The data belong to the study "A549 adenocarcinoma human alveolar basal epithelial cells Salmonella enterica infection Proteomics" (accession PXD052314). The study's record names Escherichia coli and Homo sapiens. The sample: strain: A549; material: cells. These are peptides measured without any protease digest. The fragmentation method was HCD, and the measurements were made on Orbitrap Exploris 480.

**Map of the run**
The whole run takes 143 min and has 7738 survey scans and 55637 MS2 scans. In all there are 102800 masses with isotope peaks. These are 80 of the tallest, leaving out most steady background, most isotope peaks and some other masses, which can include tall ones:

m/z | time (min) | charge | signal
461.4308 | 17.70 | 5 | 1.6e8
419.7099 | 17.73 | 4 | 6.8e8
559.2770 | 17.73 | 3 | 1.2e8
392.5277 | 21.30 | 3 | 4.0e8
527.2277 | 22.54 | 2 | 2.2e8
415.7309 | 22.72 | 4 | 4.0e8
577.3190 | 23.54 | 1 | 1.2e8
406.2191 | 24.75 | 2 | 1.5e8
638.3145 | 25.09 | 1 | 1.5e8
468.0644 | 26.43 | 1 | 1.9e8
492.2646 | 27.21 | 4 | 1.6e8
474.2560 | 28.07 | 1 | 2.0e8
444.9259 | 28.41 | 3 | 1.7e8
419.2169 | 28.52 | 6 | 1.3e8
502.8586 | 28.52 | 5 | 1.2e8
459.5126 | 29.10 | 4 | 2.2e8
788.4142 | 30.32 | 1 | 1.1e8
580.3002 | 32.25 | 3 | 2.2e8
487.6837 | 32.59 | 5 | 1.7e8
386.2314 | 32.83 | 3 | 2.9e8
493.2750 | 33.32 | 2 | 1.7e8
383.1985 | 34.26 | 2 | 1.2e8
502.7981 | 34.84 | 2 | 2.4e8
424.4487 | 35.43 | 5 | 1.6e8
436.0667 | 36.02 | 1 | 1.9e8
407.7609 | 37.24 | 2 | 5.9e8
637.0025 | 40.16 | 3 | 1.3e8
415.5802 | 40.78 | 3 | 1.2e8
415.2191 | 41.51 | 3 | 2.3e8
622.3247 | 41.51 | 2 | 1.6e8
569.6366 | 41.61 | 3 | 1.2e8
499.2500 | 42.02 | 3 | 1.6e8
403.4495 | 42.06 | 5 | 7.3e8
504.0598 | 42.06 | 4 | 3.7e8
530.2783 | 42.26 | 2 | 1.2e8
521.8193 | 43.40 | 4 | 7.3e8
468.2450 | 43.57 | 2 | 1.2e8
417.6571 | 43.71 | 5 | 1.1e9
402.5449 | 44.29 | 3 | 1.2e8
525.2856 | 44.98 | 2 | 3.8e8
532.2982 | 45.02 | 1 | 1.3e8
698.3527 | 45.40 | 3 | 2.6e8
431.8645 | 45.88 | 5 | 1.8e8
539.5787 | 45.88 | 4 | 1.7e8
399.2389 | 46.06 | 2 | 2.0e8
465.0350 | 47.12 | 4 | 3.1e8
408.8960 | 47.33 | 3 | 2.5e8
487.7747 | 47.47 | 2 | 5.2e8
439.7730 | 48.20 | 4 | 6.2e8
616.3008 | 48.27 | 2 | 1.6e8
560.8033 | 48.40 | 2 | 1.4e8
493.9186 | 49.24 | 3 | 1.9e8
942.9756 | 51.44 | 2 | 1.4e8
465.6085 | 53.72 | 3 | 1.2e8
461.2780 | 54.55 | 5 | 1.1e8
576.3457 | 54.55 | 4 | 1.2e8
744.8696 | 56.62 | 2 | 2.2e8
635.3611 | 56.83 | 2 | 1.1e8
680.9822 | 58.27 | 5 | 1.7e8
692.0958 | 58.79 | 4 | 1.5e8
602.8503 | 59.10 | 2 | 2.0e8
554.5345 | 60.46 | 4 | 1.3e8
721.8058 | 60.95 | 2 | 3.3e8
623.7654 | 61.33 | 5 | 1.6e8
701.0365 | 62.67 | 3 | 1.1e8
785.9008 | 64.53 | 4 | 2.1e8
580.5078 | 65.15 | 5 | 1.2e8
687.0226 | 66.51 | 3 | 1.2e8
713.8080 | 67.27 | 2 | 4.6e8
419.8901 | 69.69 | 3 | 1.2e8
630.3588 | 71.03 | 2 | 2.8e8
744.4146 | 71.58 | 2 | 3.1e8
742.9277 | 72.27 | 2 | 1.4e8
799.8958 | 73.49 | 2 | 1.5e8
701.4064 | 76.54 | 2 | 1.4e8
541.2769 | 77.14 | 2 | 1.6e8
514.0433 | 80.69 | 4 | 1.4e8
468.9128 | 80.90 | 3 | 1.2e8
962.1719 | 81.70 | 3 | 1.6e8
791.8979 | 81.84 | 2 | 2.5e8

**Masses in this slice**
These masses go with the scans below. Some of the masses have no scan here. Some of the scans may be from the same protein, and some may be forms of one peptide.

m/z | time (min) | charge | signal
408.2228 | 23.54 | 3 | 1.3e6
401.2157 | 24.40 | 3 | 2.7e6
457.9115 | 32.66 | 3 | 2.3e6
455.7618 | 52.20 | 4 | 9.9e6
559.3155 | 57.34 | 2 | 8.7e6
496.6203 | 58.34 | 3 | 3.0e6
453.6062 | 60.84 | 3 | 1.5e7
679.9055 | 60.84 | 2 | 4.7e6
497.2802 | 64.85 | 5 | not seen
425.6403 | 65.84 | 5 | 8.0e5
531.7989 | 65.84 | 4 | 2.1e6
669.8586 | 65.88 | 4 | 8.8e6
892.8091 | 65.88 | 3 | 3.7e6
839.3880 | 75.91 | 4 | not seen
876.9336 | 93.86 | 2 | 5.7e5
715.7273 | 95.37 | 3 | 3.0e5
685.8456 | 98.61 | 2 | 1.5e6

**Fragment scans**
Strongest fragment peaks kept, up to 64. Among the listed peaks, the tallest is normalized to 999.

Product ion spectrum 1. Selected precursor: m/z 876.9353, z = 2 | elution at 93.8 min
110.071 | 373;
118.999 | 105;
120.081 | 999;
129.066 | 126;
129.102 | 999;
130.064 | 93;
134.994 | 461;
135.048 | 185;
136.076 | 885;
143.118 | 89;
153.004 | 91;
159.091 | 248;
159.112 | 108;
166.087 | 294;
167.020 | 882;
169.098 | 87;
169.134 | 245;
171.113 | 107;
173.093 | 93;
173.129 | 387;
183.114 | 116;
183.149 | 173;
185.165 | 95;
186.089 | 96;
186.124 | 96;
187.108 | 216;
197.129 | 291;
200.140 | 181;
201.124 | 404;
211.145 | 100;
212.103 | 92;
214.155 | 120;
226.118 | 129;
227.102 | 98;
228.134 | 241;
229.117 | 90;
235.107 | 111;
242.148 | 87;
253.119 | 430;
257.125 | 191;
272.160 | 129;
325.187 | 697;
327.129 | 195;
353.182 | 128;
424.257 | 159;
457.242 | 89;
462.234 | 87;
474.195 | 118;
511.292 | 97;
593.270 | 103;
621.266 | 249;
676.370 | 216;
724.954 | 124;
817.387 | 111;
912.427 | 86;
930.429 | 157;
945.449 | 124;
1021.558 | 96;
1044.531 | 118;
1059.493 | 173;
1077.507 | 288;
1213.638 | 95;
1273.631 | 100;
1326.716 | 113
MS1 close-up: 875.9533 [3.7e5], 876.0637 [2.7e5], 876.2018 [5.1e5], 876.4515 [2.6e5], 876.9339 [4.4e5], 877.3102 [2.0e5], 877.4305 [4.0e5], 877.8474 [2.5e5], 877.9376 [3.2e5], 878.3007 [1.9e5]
Peak identities: 166.087 -> y1, 253.119 -> y2, 676.370 -> y6, 201.124 -> b2, 272.160 -> b3, 457.242 -> b5, 930.429 -> b9, 1077.507 -> b10, 1273.631 -> b12, 235.107 -> y2-H2O, 462.234 -> y4-H2O, 183.114 -> b2-H2O, 912.427 -> b9-H2O, 1059.493 -> b10-H2O, 173.129 -> a2, 242.148 -> int(IAG), 257.125 -> int(AGQ), 325.187 -> int(PVQ), 327.129 -> int(PND), 424.257 -> int(PVQV), 511.292 -> int(PVQVS), 621.266 -> int(PNDFF), 120.081 -> F immonium
Best hit: SIAGQPNDFFPVQVSF (confidence 99%)
From: Coatomer subunit delta (ARCN1, P48444)

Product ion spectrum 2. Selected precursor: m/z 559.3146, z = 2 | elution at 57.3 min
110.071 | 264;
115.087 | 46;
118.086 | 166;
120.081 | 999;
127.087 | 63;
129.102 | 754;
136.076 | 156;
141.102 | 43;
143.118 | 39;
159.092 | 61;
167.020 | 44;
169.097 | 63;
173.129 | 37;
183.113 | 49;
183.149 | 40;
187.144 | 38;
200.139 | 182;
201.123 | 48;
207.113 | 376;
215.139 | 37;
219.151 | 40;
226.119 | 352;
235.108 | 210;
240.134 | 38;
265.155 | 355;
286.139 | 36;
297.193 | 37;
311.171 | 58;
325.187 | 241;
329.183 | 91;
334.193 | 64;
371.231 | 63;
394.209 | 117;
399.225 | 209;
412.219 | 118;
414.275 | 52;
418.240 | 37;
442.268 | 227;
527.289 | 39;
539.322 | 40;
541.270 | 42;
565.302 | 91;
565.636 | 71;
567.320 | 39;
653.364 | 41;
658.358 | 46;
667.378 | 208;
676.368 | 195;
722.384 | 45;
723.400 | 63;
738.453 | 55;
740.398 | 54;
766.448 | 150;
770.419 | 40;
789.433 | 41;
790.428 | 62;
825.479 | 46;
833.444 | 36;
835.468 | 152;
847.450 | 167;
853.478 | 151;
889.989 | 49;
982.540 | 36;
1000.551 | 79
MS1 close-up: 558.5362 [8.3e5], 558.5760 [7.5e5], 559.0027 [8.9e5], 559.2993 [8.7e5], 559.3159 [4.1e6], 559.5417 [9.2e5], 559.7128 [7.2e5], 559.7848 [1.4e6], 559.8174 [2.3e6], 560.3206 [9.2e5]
Peak identities: 118.086 -> y1, 265.155 -> y2, 676.368 -> y6, 200.139 -> b2, 329.183 -> b3, 442.268 -> b4, 539.322 -> b5, 667.378 -> b6, 334.193 -> b6++, 766.448 -> b7, 853.478 -> b8, 1000.551 -> b9, 658.358 -> y6-H2O, 183.113 -> b2-NH3, 311.171 -> b3-H2O, 325.187 -> b6-H2O++, 835.468 -> b8-H2O, 418.240 -> b8-H2O++, 982.540 -> b9-H2O, 414.275 -> a4, 738.453 -> a7, 825.479 -> a8, 207.113 -> int(SF-CO), 226.119 -> int(PQ), 235.108 -> int(SF), 371.231 -> int(KEL), 412.219 -> int(PQVS), 120.081 -> F immonium
Best hit: AKELPQVSFV (confidence 99%)
From: Glutaredoxin-3 (GLRX3, O76003)

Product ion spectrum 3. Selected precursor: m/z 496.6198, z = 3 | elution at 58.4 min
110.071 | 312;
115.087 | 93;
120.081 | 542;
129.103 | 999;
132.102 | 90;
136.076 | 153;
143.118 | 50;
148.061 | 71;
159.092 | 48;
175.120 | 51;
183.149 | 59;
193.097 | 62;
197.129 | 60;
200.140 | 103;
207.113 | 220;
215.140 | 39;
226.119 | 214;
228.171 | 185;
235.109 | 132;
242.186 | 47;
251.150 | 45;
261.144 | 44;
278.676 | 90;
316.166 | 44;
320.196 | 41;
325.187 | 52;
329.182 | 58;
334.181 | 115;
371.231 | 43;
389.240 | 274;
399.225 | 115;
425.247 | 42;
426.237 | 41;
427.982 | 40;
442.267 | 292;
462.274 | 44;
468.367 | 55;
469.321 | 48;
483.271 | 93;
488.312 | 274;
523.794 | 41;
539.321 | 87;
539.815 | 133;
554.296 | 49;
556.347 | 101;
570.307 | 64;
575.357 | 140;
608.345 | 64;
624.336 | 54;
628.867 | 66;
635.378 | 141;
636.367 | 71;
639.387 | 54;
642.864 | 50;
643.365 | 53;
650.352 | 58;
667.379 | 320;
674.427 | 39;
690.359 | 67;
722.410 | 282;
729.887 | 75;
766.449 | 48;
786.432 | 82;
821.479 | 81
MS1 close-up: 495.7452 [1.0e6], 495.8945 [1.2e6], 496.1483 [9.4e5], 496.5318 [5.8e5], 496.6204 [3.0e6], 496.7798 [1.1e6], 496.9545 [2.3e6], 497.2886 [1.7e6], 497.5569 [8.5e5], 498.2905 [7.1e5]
Relative to scan 2, the neutral mass is about 370.22 Da heavier. Recurring here: that scan's b2, b3, b4, b5, b6 and b7. Shifted by that mass: scan 2's y1 to 488.312 (y4 here), y2 to 635.378 (y5 here).
Peak identities: 148.061 -> y1, 261.144 -> y2, 389.240 -> y3, 488.312 -> y4, 635.378 -> y5, 722.410 -> y6, 821.479 -> y7, 523.794 -> y9++, 200.140 -> b2, 329.182 -> b3, 442.267 -> b4, 539.321 -> b5, 667.379 -> b6, 766.449 -> b7, 371.231 -> y3-H2O, 650.352 -> b6-NH3, 325.187 -> b6-H2O++, 639.387 -> a6, 462.274 -> int(SFVK), 120.081 -> F immonium
Best hit: AKELPQVSFVKLE (confidence 99%)
From: Glutaredoxin-3 (GLRX3, O76003)

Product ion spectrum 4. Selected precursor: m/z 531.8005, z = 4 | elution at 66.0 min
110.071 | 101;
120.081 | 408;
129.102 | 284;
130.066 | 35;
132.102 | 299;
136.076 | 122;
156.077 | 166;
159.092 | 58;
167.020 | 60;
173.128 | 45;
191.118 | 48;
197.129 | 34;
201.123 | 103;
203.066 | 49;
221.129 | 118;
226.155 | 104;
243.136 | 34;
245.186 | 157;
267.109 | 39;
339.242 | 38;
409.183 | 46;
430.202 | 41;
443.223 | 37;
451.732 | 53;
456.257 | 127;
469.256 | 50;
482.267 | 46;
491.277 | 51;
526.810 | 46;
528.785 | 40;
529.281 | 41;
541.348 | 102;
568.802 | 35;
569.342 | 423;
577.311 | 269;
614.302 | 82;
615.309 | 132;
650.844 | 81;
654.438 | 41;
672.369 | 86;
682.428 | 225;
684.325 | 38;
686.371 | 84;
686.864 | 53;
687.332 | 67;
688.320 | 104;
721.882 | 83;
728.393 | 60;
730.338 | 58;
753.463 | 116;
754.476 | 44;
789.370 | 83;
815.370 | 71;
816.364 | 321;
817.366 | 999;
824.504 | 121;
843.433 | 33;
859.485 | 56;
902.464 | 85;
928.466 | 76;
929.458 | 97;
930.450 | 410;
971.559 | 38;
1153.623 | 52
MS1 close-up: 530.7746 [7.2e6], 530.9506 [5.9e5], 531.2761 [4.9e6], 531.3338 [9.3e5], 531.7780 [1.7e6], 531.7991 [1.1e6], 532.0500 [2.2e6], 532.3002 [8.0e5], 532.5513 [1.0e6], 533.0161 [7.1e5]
Peak identities: 156.077 -> y1, 469.256 -> y4, 815.370 -> y7, 928.466 -> y8, 528.785 -> y9++, 1153.623 -> y10, 577.311 -> y10++, 650.844 -> y11++, 686.371 -> y12++, 721.882 -> y13++, 456.257 -> b4, 569.342 -> b5, 682.428 -> b6, 753.463 -> b7, 824.504 -> b8, 971.559 -> b9, 267.109 -> y2-NH3, 568.802 -> y10-NH3++, 191.118 -> b3-H2O++, 541.348 -> a5, 339.242 -> int(PKL), 110.071 -> H immonium, 120.081 -> F immonium
Best hit: RIEGLLAAFPKLMNTGKQH (confidence 99%)
From: Coatomer subunit delta (ARCN1, P48444)

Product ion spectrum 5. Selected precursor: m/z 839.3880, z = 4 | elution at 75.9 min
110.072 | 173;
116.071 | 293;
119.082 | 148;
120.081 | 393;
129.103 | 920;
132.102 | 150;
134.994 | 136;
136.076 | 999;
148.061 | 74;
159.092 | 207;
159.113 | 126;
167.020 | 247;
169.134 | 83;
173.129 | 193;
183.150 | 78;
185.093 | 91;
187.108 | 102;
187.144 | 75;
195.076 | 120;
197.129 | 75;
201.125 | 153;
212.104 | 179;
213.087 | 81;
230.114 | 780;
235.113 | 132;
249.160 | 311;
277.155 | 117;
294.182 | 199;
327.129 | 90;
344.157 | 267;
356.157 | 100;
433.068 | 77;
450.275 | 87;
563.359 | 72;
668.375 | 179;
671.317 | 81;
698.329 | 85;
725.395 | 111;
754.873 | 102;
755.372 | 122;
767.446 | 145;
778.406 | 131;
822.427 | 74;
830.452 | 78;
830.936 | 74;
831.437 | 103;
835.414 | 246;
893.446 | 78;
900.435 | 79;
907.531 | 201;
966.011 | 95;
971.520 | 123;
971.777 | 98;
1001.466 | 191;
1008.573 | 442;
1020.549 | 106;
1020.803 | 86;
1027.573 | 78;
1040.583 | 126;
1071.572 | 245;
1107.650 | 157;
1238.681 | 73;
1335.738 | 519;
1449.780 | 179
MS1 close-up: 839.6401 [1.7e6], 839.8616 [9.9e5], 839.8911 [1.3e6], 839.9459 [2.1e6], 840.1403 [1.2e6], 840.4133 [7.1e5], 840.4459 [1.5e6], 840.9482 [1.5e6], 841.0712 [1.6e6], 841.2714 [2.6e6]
Peak identities: -
Best hit: not identified

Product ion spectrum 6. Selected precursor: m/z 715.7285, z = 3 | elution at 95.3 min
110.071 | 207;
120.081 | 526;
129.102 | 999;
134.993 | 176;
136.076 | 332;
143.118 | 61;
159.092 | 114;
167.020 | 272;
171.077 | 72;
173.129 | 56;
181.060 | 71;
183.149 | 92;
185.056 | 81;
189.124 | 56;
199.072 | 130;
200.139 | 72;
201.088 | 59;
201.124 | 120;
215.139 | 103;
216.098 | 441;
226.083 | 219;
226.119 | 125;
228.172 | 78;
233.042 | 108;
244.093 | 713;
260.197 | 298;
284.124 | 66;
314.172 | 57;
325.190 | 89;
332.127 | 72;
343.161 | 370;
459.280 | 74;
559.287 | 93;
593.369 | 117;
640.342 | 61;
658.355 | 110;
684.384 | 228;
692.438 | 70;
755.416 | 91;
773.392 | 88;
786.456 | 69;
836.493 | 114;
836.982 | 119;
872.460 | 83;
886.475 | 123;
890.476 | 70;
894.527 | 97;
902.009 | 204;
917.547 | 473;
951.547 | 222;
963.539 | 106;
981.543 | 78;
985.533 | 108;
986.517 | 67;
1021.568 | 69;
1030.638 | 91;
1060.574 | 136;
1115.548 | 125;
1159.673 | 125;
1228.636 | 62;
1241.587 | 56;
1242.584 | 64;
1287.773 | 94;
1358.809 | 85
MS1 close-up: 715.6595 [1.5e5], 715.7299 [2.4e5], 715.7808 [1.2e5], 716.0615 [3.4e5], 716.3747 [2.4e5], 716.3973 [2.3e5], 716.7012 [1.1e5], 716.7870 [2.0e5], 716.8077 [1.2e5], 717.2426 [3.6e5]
Peak identities: 260.197 -> y2, 593.369 -> y5, 692.438 -> y6, 917.547 -> y8, 459.280 -> y8++, 1030.638 -> y9, 1159.673 -> y10, 1287.773 -> y11, 1358.809 -> y12, 836.493 -> y15++, 902.009 -> y16++, 951.547 -> y17++, 244.093 -> b2, 343.161 -> b3, 986.517 -> b9, 1115.548 -> b10, 1228.636 -> b11, 226.083 -> b2-H2O, 216.098 -> a2, 200.139 -> int(AK), 201.088 -> int(AE), 226.119 -> int(PQ), 228.172 -> int(VK), 314.172 -> int(AEL), 325.190 -> int(PQV), 332.127 -> int(MAE), 559.287 -> int(PQVSF), 658.355 -> int(PQVSFV), 120.081 -> F immonium
Best hit: NEVMAELAKELPQVSFVKL (confidence 99%)
From: Glutaredoxin-3 (GLRX3, O76003)

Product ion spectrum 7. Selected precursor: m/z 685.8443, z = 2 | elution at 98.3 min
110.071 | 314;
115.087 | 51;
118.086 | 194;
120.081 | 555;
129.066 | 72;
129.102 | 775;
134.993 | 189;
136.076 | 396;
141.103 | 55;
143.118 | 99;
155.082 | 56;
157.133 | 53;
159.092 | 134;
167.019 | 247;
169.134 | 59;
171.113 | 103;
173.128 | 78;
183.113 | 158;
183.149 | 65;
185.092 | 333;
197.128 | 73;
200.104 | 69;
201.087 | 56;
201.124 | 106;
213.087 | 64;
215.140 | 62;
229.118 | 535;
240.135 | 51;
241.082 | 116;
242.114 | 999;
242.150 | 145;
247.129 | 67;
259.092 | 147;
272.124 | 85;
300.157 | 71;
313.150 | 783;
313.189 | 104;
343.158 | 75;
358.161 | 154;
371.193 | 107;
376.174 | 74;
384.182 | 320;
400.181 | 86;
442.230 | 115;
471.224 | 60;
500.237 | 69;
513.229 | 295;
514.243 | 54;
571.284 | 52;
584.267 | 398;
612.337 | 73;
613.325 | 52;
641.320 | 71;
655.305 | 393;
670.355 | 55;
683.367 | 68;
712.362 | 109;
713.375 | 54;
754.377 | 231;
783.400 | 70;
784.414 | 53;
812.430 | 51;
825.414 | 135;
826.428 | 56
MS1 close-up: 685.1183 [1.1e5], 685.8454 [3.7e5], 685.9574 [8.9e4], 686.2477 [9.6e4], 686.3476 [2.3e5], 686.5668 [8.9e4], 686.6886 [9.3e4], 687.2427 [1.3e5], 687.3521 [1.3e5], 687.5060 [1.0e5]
Peak identities: 118.086 -> y1, 247.129 -> y2, 376.174 -> y3, 185.092 -> b2, 242.114 -> b3, 313.150 -> b4, 384.182 -> b5, 513.229 -> b6, 584.267 -> b7, 655.305 -> b8, 754.377 -> b9, 825.414 -> b10, 229.118 -> y2-H2O, 358.161 -> y3-H2O, 129.066 -> int(AG), 143.118 -> int(AV-CO), 171.113 -> int(AV), 200.104 -> int(AGA), 201.087 -> int(AE), 241.082 -> int(EE-H2O), 242.150 -> int(AAV), 259.092 -> int(EE), 272.124 -> int(AAE), 300.157 -> int(AVE), 313.189 -> int(AAVA), 371.193 -> int(EAAV)
Best hit: [+42.0106]-AAGAAEAAVAAVEEV (confidence 99%)
From: Glutaredoxin-3 (GLRX3, O76003)

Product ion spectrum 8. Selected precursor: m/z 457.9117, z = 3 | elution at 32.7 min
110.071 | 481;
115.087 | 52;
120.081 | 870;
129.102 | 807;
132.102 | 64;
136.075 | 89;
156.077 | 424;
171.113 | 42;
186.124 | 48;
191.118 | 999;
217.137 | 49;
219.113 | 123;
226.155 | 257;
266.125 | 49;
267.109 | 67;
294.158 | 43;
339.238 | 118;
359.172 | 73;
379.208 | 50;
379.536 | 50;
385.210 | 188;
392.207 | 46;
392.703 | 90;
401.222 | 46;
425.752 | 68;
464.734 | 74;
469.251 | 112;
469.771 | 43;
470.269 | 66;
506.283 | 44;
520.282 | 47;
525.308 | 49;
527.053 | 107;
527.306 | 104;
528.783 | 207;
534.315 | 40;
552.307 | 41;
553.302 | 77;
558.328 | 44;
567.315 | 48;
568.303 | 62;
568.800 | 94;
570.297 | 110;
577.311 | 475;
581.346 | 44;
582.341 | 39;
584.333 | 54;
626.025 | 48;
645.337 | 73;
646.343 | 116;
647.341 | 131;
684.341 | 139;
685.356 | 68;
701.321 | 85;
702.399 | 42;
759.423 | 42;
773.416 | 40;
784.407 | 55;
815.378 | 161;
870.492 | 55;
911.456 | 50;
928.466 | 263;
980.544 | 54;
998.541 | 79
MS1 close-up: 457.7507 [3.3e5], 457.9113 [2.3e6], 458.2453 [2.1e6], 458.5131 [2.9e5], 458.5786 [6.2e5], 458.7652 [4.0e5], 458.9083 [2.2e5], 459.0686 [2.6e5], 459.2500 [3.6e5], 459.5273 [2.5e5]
Relative to scan 4, this peptide measures about 752.46 Da lighter. The peaks in common include that scan's y1, y4, y7, y8, y9++ and y10++.
Peak identities: 156.077 -> y1, 469.251 -> y4, 570.297 -> y5, 684.341 -> y6, 815.378 -> y7, 928.466 -> y8, 464.734 -> y8++, 528.783 -> y9++, 577.311 -> y10++, 385.210 -> y10+++, 219.113 -> b2, 266.125 -> y2-H2O, 267.109 -> y2-NH3, 568.303 -> y10-H2O++, 568.800 -> y10-NH3++, 784.407 -> b7-H2O, 191.118 -> a2, 186.124 -> int(GK), 226.155 -> int(PK), 339.238 -> int(PKL), 359.172 -> int(LMN), 110.071 -> H immonium, 120.081 -> F immonium
Best hit: AFPKLMNTGKQH (confidence 99%)
From: Coatomer subunit delta (ARCN1, P48444)

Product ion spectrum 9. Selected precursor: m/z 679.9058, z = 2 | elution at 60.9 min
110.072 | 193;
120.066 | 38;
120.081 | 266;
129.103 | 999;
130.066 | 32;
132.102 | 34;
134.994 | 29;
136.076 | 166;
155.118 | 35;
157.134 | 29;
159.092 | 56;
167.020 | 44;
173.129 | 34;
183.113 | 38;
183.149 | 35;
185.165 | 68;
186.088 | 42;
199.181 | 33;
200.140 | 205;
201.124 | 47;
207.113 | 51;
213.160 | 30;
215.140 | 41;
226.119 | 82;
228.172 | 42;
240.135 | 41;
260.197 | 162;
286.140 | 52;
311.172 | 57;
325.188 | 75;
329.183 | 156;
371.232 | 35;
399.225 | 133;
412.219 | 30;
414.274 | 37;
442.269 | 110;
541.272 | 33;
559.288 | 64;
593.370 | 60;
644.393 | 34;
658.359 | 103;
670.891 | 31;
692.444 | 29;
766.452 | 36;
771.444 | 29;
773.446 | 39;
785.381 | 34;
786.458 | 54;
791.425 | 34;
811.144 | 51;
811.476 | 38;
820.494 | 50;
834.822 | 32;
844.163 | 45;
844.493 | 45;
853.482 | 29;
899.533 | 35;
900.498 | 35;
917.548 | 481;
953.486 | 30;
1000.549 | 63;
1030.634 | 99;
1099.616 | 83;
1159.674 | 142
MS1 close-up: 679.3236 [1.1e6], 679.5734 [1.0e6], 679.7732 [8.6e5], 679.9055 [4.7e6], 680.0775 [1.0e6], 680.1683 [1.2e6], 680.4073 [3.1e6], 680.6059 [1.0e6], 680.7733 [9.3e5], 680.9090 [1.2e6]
Relative to scan 3, this peptide measures about 129.04 Da lighter. Shared peaks include that scan's b2, b3, b4 and b7. Shifted by that mass: that scan's y2 to 132.102 (y1 here), y3 to 260.197 (y2 here), y6 to 593.370 (y5 here).
Peak identities: 132.102 -> y1, 260.197 -> y2, 593.370 -> y5, 820.494 -> y7, 917.548 -> y8, 1030.634 -> y9, 1159.674 -> y10, 644.393 -> y11++, 200.140 -> b2, 329.183 -> b3, 442.269 -> b4, 766.452 -> b7, 853.482 -> b8, 1000.549 -> b9, 1099.616 -> b10, 899.533 -> y8-H2O, 183.113 -> b2-NH3, 311.172 -> b3-H2O, 325.188 -> b6-H2O++, 414.274 -> a4, 226.119 -> int(PQ), 228.172 -> int(VK), 371.232 -> int(KEL), 412.219 -> int(PQVS), 559.288 -> int(PQVSF), 658.359 -> int(PQVSFV), 120.081 -> F immonium
Best hit: AKELPQVSFVKL (confidence 99%)
From: Glutaredoxin-3 (GLRX3, O76003)

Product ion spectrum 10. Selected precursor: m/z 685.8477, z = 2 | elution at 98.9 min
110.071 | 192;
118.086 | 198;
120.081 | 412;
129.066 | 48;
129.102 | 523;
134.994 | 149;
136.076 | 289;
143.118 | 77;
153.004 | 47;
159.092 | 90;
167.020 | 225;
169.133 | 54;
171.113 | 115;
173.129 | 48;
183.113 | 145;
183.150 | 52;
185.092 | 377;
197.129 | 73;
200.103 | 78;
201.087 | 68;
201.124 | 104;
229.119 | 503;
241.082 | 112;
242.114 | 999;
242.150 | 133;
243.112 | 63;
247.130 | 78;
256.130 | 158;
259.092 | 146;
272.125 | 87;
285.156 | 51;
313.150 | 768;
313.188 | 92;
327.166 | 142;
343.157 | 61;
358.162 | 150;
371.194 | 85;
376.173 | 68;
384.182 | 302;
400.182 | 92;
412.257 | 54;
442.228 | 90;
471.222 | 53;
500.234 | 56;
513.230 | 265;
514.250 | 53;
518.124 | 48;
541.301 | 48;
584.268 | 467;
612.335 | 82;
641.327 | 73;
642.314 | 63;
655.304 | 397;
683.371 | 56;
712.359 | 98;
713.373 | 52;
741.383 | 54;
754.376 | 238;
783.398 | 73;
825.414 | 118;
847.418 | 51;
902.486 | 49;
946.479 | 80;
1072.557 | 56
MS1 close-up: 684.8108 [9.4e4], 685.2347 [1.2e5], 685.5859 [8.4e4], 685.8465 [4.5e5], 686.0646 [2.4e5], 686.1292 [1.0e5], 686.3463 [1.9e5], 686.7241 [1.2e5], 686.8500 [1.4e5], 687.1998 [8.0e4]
Same precursor as scan 7. Recurring here: that scan's b6, b7, b8, b9, b10, y1, y2 and y3.
Peak identities: 118.086 -> y1, 247.130 -> y2, 376.173 -> y3, 185.092 -> b2, 242.114 -> b3, 313.150 -> b4, 513.230 -> b6, 584.268 -> b7, 655.304 -> b8, 754.376 -> b9, 825.414 -> b10, 229.119 -> y2-H2O, 358.162 -> y3-H2O, 285.156 -> a4, 129.066 -> int(AG), 143.118 -> int(AV-CO), 171.113 -> int(AV), 200.103 -> int(AGA), 201.087 -> int(AE), 241.082 -> int(EE-H2O), 242.150 -> int(AAV), 259.092 -> int(EE), 272.125 -> int(AAE), 313.188 -> int(AAVA), 371.194 -> int(EAAV)
Best hit: [+42.0106]-AAGAAEAAVAAVEEV (confidence 90%)
From: Glutaredoxin-3 (GLRX3, O76003)

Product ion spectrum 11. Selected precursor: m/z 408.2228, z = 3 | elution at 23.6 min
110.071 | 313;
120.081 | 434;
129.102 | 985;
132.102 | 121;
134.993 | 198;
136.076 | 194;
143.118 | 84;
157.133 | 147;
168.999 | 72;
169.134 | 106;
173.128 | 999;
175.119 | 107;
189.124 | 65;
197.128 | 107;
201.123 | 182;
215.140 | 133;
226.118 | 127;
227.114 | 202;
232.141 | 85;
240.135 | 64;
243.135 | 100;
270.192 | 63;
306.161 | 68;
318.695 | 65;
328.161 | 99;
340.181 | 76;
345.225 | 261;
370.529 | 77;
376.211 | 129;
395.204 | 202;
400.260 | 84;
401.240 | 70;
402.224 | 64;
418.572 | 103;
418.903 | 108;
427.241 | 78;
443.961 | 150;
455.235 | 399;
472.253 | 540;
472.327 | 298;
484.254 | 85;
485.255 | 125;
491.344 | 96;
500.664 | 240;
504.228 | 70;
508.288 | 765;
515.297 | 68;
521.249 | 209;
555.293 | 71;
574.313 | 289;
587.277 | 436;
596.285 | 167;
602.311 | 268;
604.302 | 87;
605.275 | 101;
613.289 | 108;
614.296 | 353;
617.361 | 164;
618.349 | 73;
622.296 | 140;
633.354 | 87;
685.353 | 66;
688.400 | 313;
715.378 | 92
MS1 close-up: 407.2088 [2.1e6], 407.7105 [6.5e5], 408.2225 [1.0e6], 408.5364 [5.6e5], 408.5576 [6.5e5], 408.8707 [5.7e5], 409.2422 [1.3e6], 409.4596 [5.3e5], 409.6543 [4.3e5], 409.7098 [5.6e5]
Peak identities: 132.102 -> y1, 345.225 -> y3, 508.288 -> y4, 318.695 -> y5++, 376.211 -> y6++, 270.192 -> b2, 472.253 -> b4, 587.277 -> b5, 715.378 -> b6, 402.224 -> precursor-H2O+++, 136.076 -> Y immonium
Best hit: RISDDKYGRI (confidence 99%)
From: Coatomer subunit delta (ARCN1, P48444)

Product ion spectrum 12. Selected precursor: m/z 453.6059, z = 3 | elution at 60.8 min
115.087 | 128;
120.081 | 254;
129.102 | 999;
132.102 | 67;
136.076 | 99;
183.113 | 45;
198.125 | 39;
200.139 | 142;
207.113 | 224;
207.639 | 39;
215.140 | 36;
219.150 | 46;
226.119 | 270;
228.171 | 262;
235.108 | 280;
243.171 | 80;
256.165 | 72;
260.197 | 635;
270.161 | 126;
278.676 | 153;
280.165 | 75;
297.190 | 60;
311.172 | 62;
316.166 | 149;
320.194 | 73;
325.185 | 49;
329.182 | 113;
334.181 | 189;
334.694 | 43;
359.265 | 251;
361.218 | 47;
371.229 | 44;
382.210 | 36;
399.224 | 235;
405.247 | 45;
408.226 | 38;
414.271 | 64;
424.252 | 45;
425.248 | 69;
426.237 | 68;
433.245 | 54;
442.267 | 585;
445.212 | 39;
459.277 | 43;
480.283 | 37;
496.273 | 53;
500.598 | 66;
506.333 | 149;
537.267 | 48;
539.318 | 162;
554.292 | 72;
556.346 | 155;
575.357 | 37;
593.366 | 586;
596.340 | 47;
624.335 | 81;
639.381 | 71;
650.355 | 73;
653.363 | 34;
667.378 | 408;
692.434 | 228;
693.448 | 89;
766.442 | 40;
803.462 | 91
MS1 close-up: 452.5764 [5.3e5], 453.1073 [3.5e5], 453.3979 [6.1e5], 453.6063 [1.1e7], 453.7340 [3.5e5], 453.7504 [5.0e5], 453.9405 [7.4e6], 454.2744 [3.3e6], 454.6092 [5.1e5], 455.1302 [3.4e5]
Same neutral mass as scan 9, in a different charge state and at about the same time. The peaks in common include scan 9's b2, b3, b4, b7, y1, y2 and y5.
Peak identities: 132.102 -> y1, 260.197 -> y2, 359.265 -> y3, 506.333 -> y4, 593.366 -> y5, 692.434 -> y6, 459.277 -> y8++, 200.139 -> b2, 329.182 -> b3, 442.267 -> b4, 539.318 -> b5, 270.161 -> b5++, 667.378 -> b6, 766.442 -> b7, 243.171 -> y2-NH3, 575.357 -> y5-H2O, 803.462 -> y7-NH3, 183.113 -> b2-NH3, 311.172 -> b3-H2O, 424.252 -> b4-H2O, 650.355 -> b6-NH3, 325.185 -> b6-H2O++, 414.271 -> a4, 639.381 -> a6, 198.125 -> int(PQ-CO), 207.113 -> int(SF-CO), 226.119 -> int(PQ), 228.171 -> int(VK), 235.108 -> int(SF), 371.229 -> int(KEL), 433.245 -> int(VSFV), 120.081 -> F immonium
Best hit: AKELPQVSFVKL (confidence 99%)
From: Glutaredoxin-3 (GLRX3, O76003)

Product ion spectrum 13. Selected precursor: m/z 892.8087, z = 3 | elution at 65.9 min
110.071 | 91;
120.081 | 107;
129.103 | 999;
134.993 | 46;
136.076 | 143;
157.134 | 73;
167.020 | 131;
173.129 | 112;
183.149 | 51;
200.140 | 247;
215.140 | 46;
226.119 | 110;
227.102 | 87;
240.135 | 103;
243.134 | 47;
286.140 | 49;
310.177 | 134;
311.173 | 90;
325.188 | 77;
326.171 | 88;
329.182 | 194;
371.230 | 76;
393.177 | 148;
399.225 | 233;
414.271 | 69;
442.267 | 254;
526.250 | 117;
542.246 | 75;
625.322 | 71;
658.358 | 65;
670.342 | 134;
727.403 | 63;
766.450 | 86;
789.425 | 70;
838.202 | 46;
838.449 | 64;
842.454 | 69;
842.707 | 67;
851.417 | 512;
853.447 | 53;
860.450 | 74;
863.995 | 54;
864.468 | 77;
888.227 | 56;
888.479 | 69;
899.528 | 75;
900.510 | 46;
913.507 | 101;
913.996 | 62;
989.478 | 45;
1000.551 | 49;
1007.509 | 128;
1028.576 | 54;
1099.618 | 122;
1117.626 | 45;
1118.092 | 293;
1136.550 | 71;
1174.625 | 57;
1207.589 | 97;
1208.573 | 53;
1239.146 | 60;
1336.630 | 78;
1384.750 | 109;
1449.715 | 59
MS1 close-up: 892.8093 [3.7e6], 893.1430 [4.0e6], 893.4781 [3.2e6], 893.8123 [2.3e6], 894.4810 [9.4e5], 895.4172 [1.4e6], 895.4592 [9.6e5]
Relative to scan 3, the neutral mass is about 1188.57 Da heavier. The peaks in common include scan 3's b2, b3, b4 and b7. Shifted by that mass, divided by the ion's charge: that scan's y1 to 1336.630 (y12 here), y2 to 1449.715 (y13 here), y9++ to 1118.092 (y20++ here).
Peak identities: 310.177 -> y2, 526.250 -> y4, 625.322 -> y5, 851.417 -> y7, 1007.509 -> y9, 1136.550 -> y10, 1207.589 -> y11, 1336.630 -> y12, 1449.715 -> y13, 1118.092 -> y20++, 1174.625 -> y21++, 1239.146 -> y22++, 200.140 -> b2, 329.182 -> b3, 442.267 -> b4, 766.450 -> b7, 1000.551 -> b9, 1099.618 -> b10, 913.507 -> b17++, 311.173 -> b3-H2O, 325.188 -> b6-H2O++, 414.271 -> a4, 215.140 -> int(EL-CO), 226.119 -> int(PQ), 227.102 -> int(PE), 243.134 -> int(EL), 286.140 -> int(EGV), 326.171 -> int(VPE), 371.230 -> int(KEL), 542.246 -> int(PEVSE), 658.358 -> int(PQVSFV), 670.342 -> int(PEVSEK), 120.081 -> F immonium, 136.076 -> Y immonium
Best hit: AKELPQVSFVKLEAEGVPEVSEKY (confidence 99%)
From: Glutaredoxin-3 (GLRX3, O76003)

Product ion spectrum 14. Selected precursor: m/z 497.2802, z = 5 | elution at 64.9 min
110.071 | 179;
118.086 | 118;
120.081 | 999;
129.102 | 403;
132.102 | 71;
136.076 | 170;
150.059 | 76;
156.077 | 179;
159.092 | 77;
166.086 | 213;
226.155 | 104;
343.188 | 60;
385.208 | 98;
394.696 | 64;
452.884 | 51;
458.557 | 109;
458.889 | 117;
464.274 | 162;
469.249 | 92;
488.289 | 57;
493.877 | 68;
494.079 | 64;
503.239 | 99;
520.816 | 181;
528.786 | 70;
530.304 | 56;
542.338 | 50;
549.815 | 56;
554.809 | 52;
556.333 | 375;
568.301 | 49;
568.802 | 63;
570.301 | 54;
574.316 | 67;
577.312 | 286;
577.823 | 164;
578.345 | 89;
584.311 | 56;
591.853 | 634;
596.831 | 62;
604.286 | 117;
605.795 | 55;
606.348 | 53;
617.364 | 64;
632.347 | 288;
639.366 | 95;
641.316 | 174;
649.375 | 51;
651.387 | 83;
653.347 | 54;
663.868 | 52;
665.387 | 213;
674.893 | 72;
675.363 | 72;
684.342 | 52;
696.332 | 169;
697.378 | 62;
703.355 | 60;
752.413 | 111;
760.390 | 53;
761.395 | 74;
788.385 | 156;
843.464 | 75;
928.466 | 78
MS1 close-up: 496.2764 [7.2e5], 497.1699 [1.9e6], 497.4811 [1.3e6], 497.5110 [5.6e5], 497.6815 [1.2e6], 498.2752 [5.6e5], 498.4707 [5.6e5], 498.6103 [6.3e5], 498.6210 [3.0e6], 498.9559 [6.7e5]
Against scan 4, the neutral mass is about 358.19 Da heavier. Shared peaks include scan 4's y1, y4, y8, y9++ and y10++.
Peak identities: 156.077 -> y1, 469.249 -> y4, 570.301 -> y5, 684.342 -> y6, 928.466 -> y8, 528.786 -> y9++, 577.312 -> y10++, 385.208 -> y10+++, 464.274 -> b8++, 520.816 -> b9++, 556.333 -> b10++, 591.853 -> b11++, 665.387 -> b12++, 568.301 -> y10-H2O++, 568.802 -> y10-NH3++, 493.877 -> precursor-NH3^5, 226.155 -> int(PK), 110.071 -> H immonium, 120.081 -> F immonium, 494.079 -> precursor-NH3^5 isotope
Best hit: TRTRIEGLLAAFPKLMNTGKQH (confidence 99%)
From: Coatomer subunit delta (ARCN1, P48444)

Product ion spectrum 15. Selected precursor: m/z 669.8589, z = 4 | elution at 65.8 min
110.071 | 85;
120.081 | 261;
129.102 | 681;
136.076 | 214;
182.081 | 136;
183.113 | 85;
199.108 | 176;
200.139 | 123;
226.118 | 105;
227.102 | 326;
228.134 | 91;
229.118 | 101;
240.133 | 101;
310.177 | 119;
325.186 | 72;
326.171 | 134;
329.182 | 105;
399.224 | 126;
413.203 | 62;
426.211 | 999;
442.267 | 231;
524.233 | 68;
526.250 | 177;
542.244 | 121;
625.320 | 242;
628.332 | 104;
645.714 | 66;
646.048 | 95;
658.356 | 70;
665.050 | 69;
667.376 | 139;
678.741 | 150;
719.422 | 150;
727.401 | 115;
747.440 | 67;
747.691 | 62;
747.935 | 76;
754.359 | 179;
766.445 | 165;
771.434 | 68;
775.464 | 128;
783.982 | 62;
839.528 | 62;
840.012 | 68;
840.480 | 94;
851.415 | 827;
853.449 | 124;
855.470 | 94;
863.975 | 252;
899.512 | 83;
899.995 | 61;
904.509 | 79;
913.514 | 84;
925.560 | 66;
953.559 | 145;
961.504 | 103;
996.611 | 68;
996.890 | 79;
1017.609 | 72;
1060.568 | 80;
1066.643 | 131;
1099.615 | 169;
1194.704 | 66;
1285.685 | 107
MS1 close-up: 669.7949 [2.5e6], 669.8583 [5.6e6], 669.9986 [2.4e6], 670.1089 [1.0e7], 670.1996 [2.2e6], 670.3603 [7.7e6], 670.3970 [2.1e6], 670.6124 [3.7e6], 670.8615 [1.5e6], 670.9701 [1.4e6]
The same neutral mass as scan 13, in a different charge state and at about the same time. The peaks in common include that scan's b4, b7, b10, b17++, y2, y4, y5 and y7.
Peak identities: 182.081 -> y1, 310.177 -> y2, 526.250 -> y4, 625.320 -> y5, 754.359 -> y6, 851.415 -> y7, 426.211 -> y7++, 200.139 -> b2, 329.182 -> b3, 442.267 -> b4, 667.376 -> b6, 766.445 -> b7, 1099.615 -> b10, 863.975 -> b16++, 913.514 -> b17++, 183.113 -> b2-NH3, 325.186 -> b6-H2O++, 904.509 -> b17-H2O++, 199.108 -> int(PE-CO), 226.118 -> int(PQ), 227.102 -> int(PE), 228.134 -> int(QV), 229.118 -> int(EV), 326.171 -> int(VPE), 413.203 -> int(PEVS), 542.244 -> int(PEVSE), 658.356 -> int(PQVSFV), 120.081 -> F immonium, 136.076 -> Y immonium
Best hit: AKELPQVSFVKLEAEGVPEVSEKY (confidence 99%)
From: Glutaredoxin-3 (GLRX3, O76003)

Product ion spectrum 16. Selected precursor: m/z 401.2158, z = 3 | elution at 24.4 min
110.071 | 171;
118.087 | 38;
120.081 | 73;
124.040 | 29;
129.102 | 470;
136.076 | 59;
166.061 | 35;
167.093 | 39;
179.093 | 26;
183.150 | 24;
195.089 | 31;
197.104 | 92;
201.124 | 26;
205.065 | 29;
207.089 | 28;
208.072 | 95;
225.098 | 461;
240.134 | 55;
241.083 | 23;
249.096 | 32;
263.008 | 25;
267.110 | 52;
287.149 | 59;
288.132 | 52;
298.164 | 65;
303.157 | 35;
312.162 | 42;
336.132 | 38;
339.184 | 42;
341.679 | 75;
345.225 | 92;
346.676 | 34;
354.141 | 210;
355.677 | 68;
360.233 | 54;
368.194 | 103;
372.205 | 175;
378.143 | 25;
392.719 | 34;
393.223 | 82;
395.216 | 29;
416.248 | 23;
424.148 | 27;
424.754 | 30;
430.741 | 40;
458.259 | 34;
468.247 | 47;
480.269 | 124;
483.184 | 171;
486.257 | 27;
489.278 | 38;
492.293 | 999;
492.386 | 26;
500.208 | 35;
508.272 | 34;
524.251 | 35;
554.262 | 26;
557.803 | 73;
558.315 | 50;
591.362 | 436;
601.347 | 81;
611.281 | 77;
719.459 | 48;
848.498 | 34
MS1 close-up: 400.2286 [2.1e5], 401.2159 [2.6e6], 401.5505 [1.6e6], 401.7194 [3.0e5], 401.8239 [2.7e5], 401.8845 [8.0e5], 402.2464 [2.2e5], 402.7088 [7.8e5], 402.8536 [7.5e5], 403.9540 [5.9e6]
Peak identities: 118.087 -> y1, 345.225 -> y3, 492.293 -> y4, 591.362 -> y5, 719.459 -> y6, 360.233 -> y6++, 848.498 -> y7, 424.754 -> y7++, 489.278 -> y8++, 557.803 -> y9++, 372.205 -> y9+++, 225.098 -> b2, 354.141 -> b3, 483.184 -> b4, 611.281 -> b5, 355.677 -> b6++, 480.269 -> y8-H2O++, 207.089 -> b2-H2O, 336.132 -> b3-H2O, 346.676 -> b6-H2O++, 197.104 -> a2, 395.216 -> precursor-H2O+++, 267.110 -> int(HE), 486.257 -> int(EEKV), 524.251 -> int(HEEK), 110.071 -> H immonium, 120.081 -> F immonium
Best hit: SHEEKVFRAV (confidence 99%)
From: Coatomer subunit delta (ARCN1, P48444)

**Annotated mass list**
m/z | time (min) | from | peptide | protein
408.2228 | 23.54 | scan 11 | RISDDKYGRI | ARCN1
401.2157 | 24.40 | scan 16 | SHEEKVFRAV | ARCN1
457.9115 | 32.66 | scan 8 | AFPKLMNTGKQH | ARCN1
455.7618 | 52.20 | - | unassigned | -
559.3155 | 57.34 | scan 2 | AKELPQVSFV | GLRX3
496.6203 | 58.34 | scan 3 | AKELPQVSFVKLE | GLRX3
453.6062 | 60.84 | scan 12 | AKELPQVSFVKL | GLRX3
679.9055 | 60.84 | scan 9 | AKELPQVSFVKL | GLRX3
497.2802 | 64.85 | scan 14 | TRTRIEGLLAAFPKLMNTGKQH | ARCN1
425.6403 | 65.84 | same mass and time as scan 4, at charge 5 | RIEGLLAAFPKLMNTGKQH | ARCN1
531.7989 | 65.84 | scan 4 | RIEGLLAAFPKLMNTGKQH | ARCN1
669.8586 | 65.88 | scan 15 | AKELPQVSFVKLEAEGVPEVSEKY | GLRX3
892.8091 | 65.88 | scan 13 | AKELPQVSFVKLEAEGVPEVSEKY | GLRX3
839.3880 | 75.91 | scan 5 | unassigned | -
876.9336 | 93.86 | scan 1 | SIAGQPNDFFPVQVSF | ARCN1
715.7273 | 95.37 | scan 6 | NEVMAELAKELPQVSFVKL | GLRX3
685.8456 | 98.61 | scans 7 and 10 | [+42.0106]-AAGAAEAAVAAVEEV | GLRX3

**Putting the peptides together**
- Scans 1, 4, 8, 11, 14 and 16: 6 peptides of Coatomer subunit delta (ARCN1, P48444). These scans cover residues 25-46, 138-147, 304-313 and 457-472 of its 511 residues.
- Scans 2, 3, 6, 7, 9, 10, 12, 13 and 15: 6 peptides of Glutaredoxin-3 (GLRX3, O76003). These scans cover residues 2-16 and 50-80 of its 335 residues.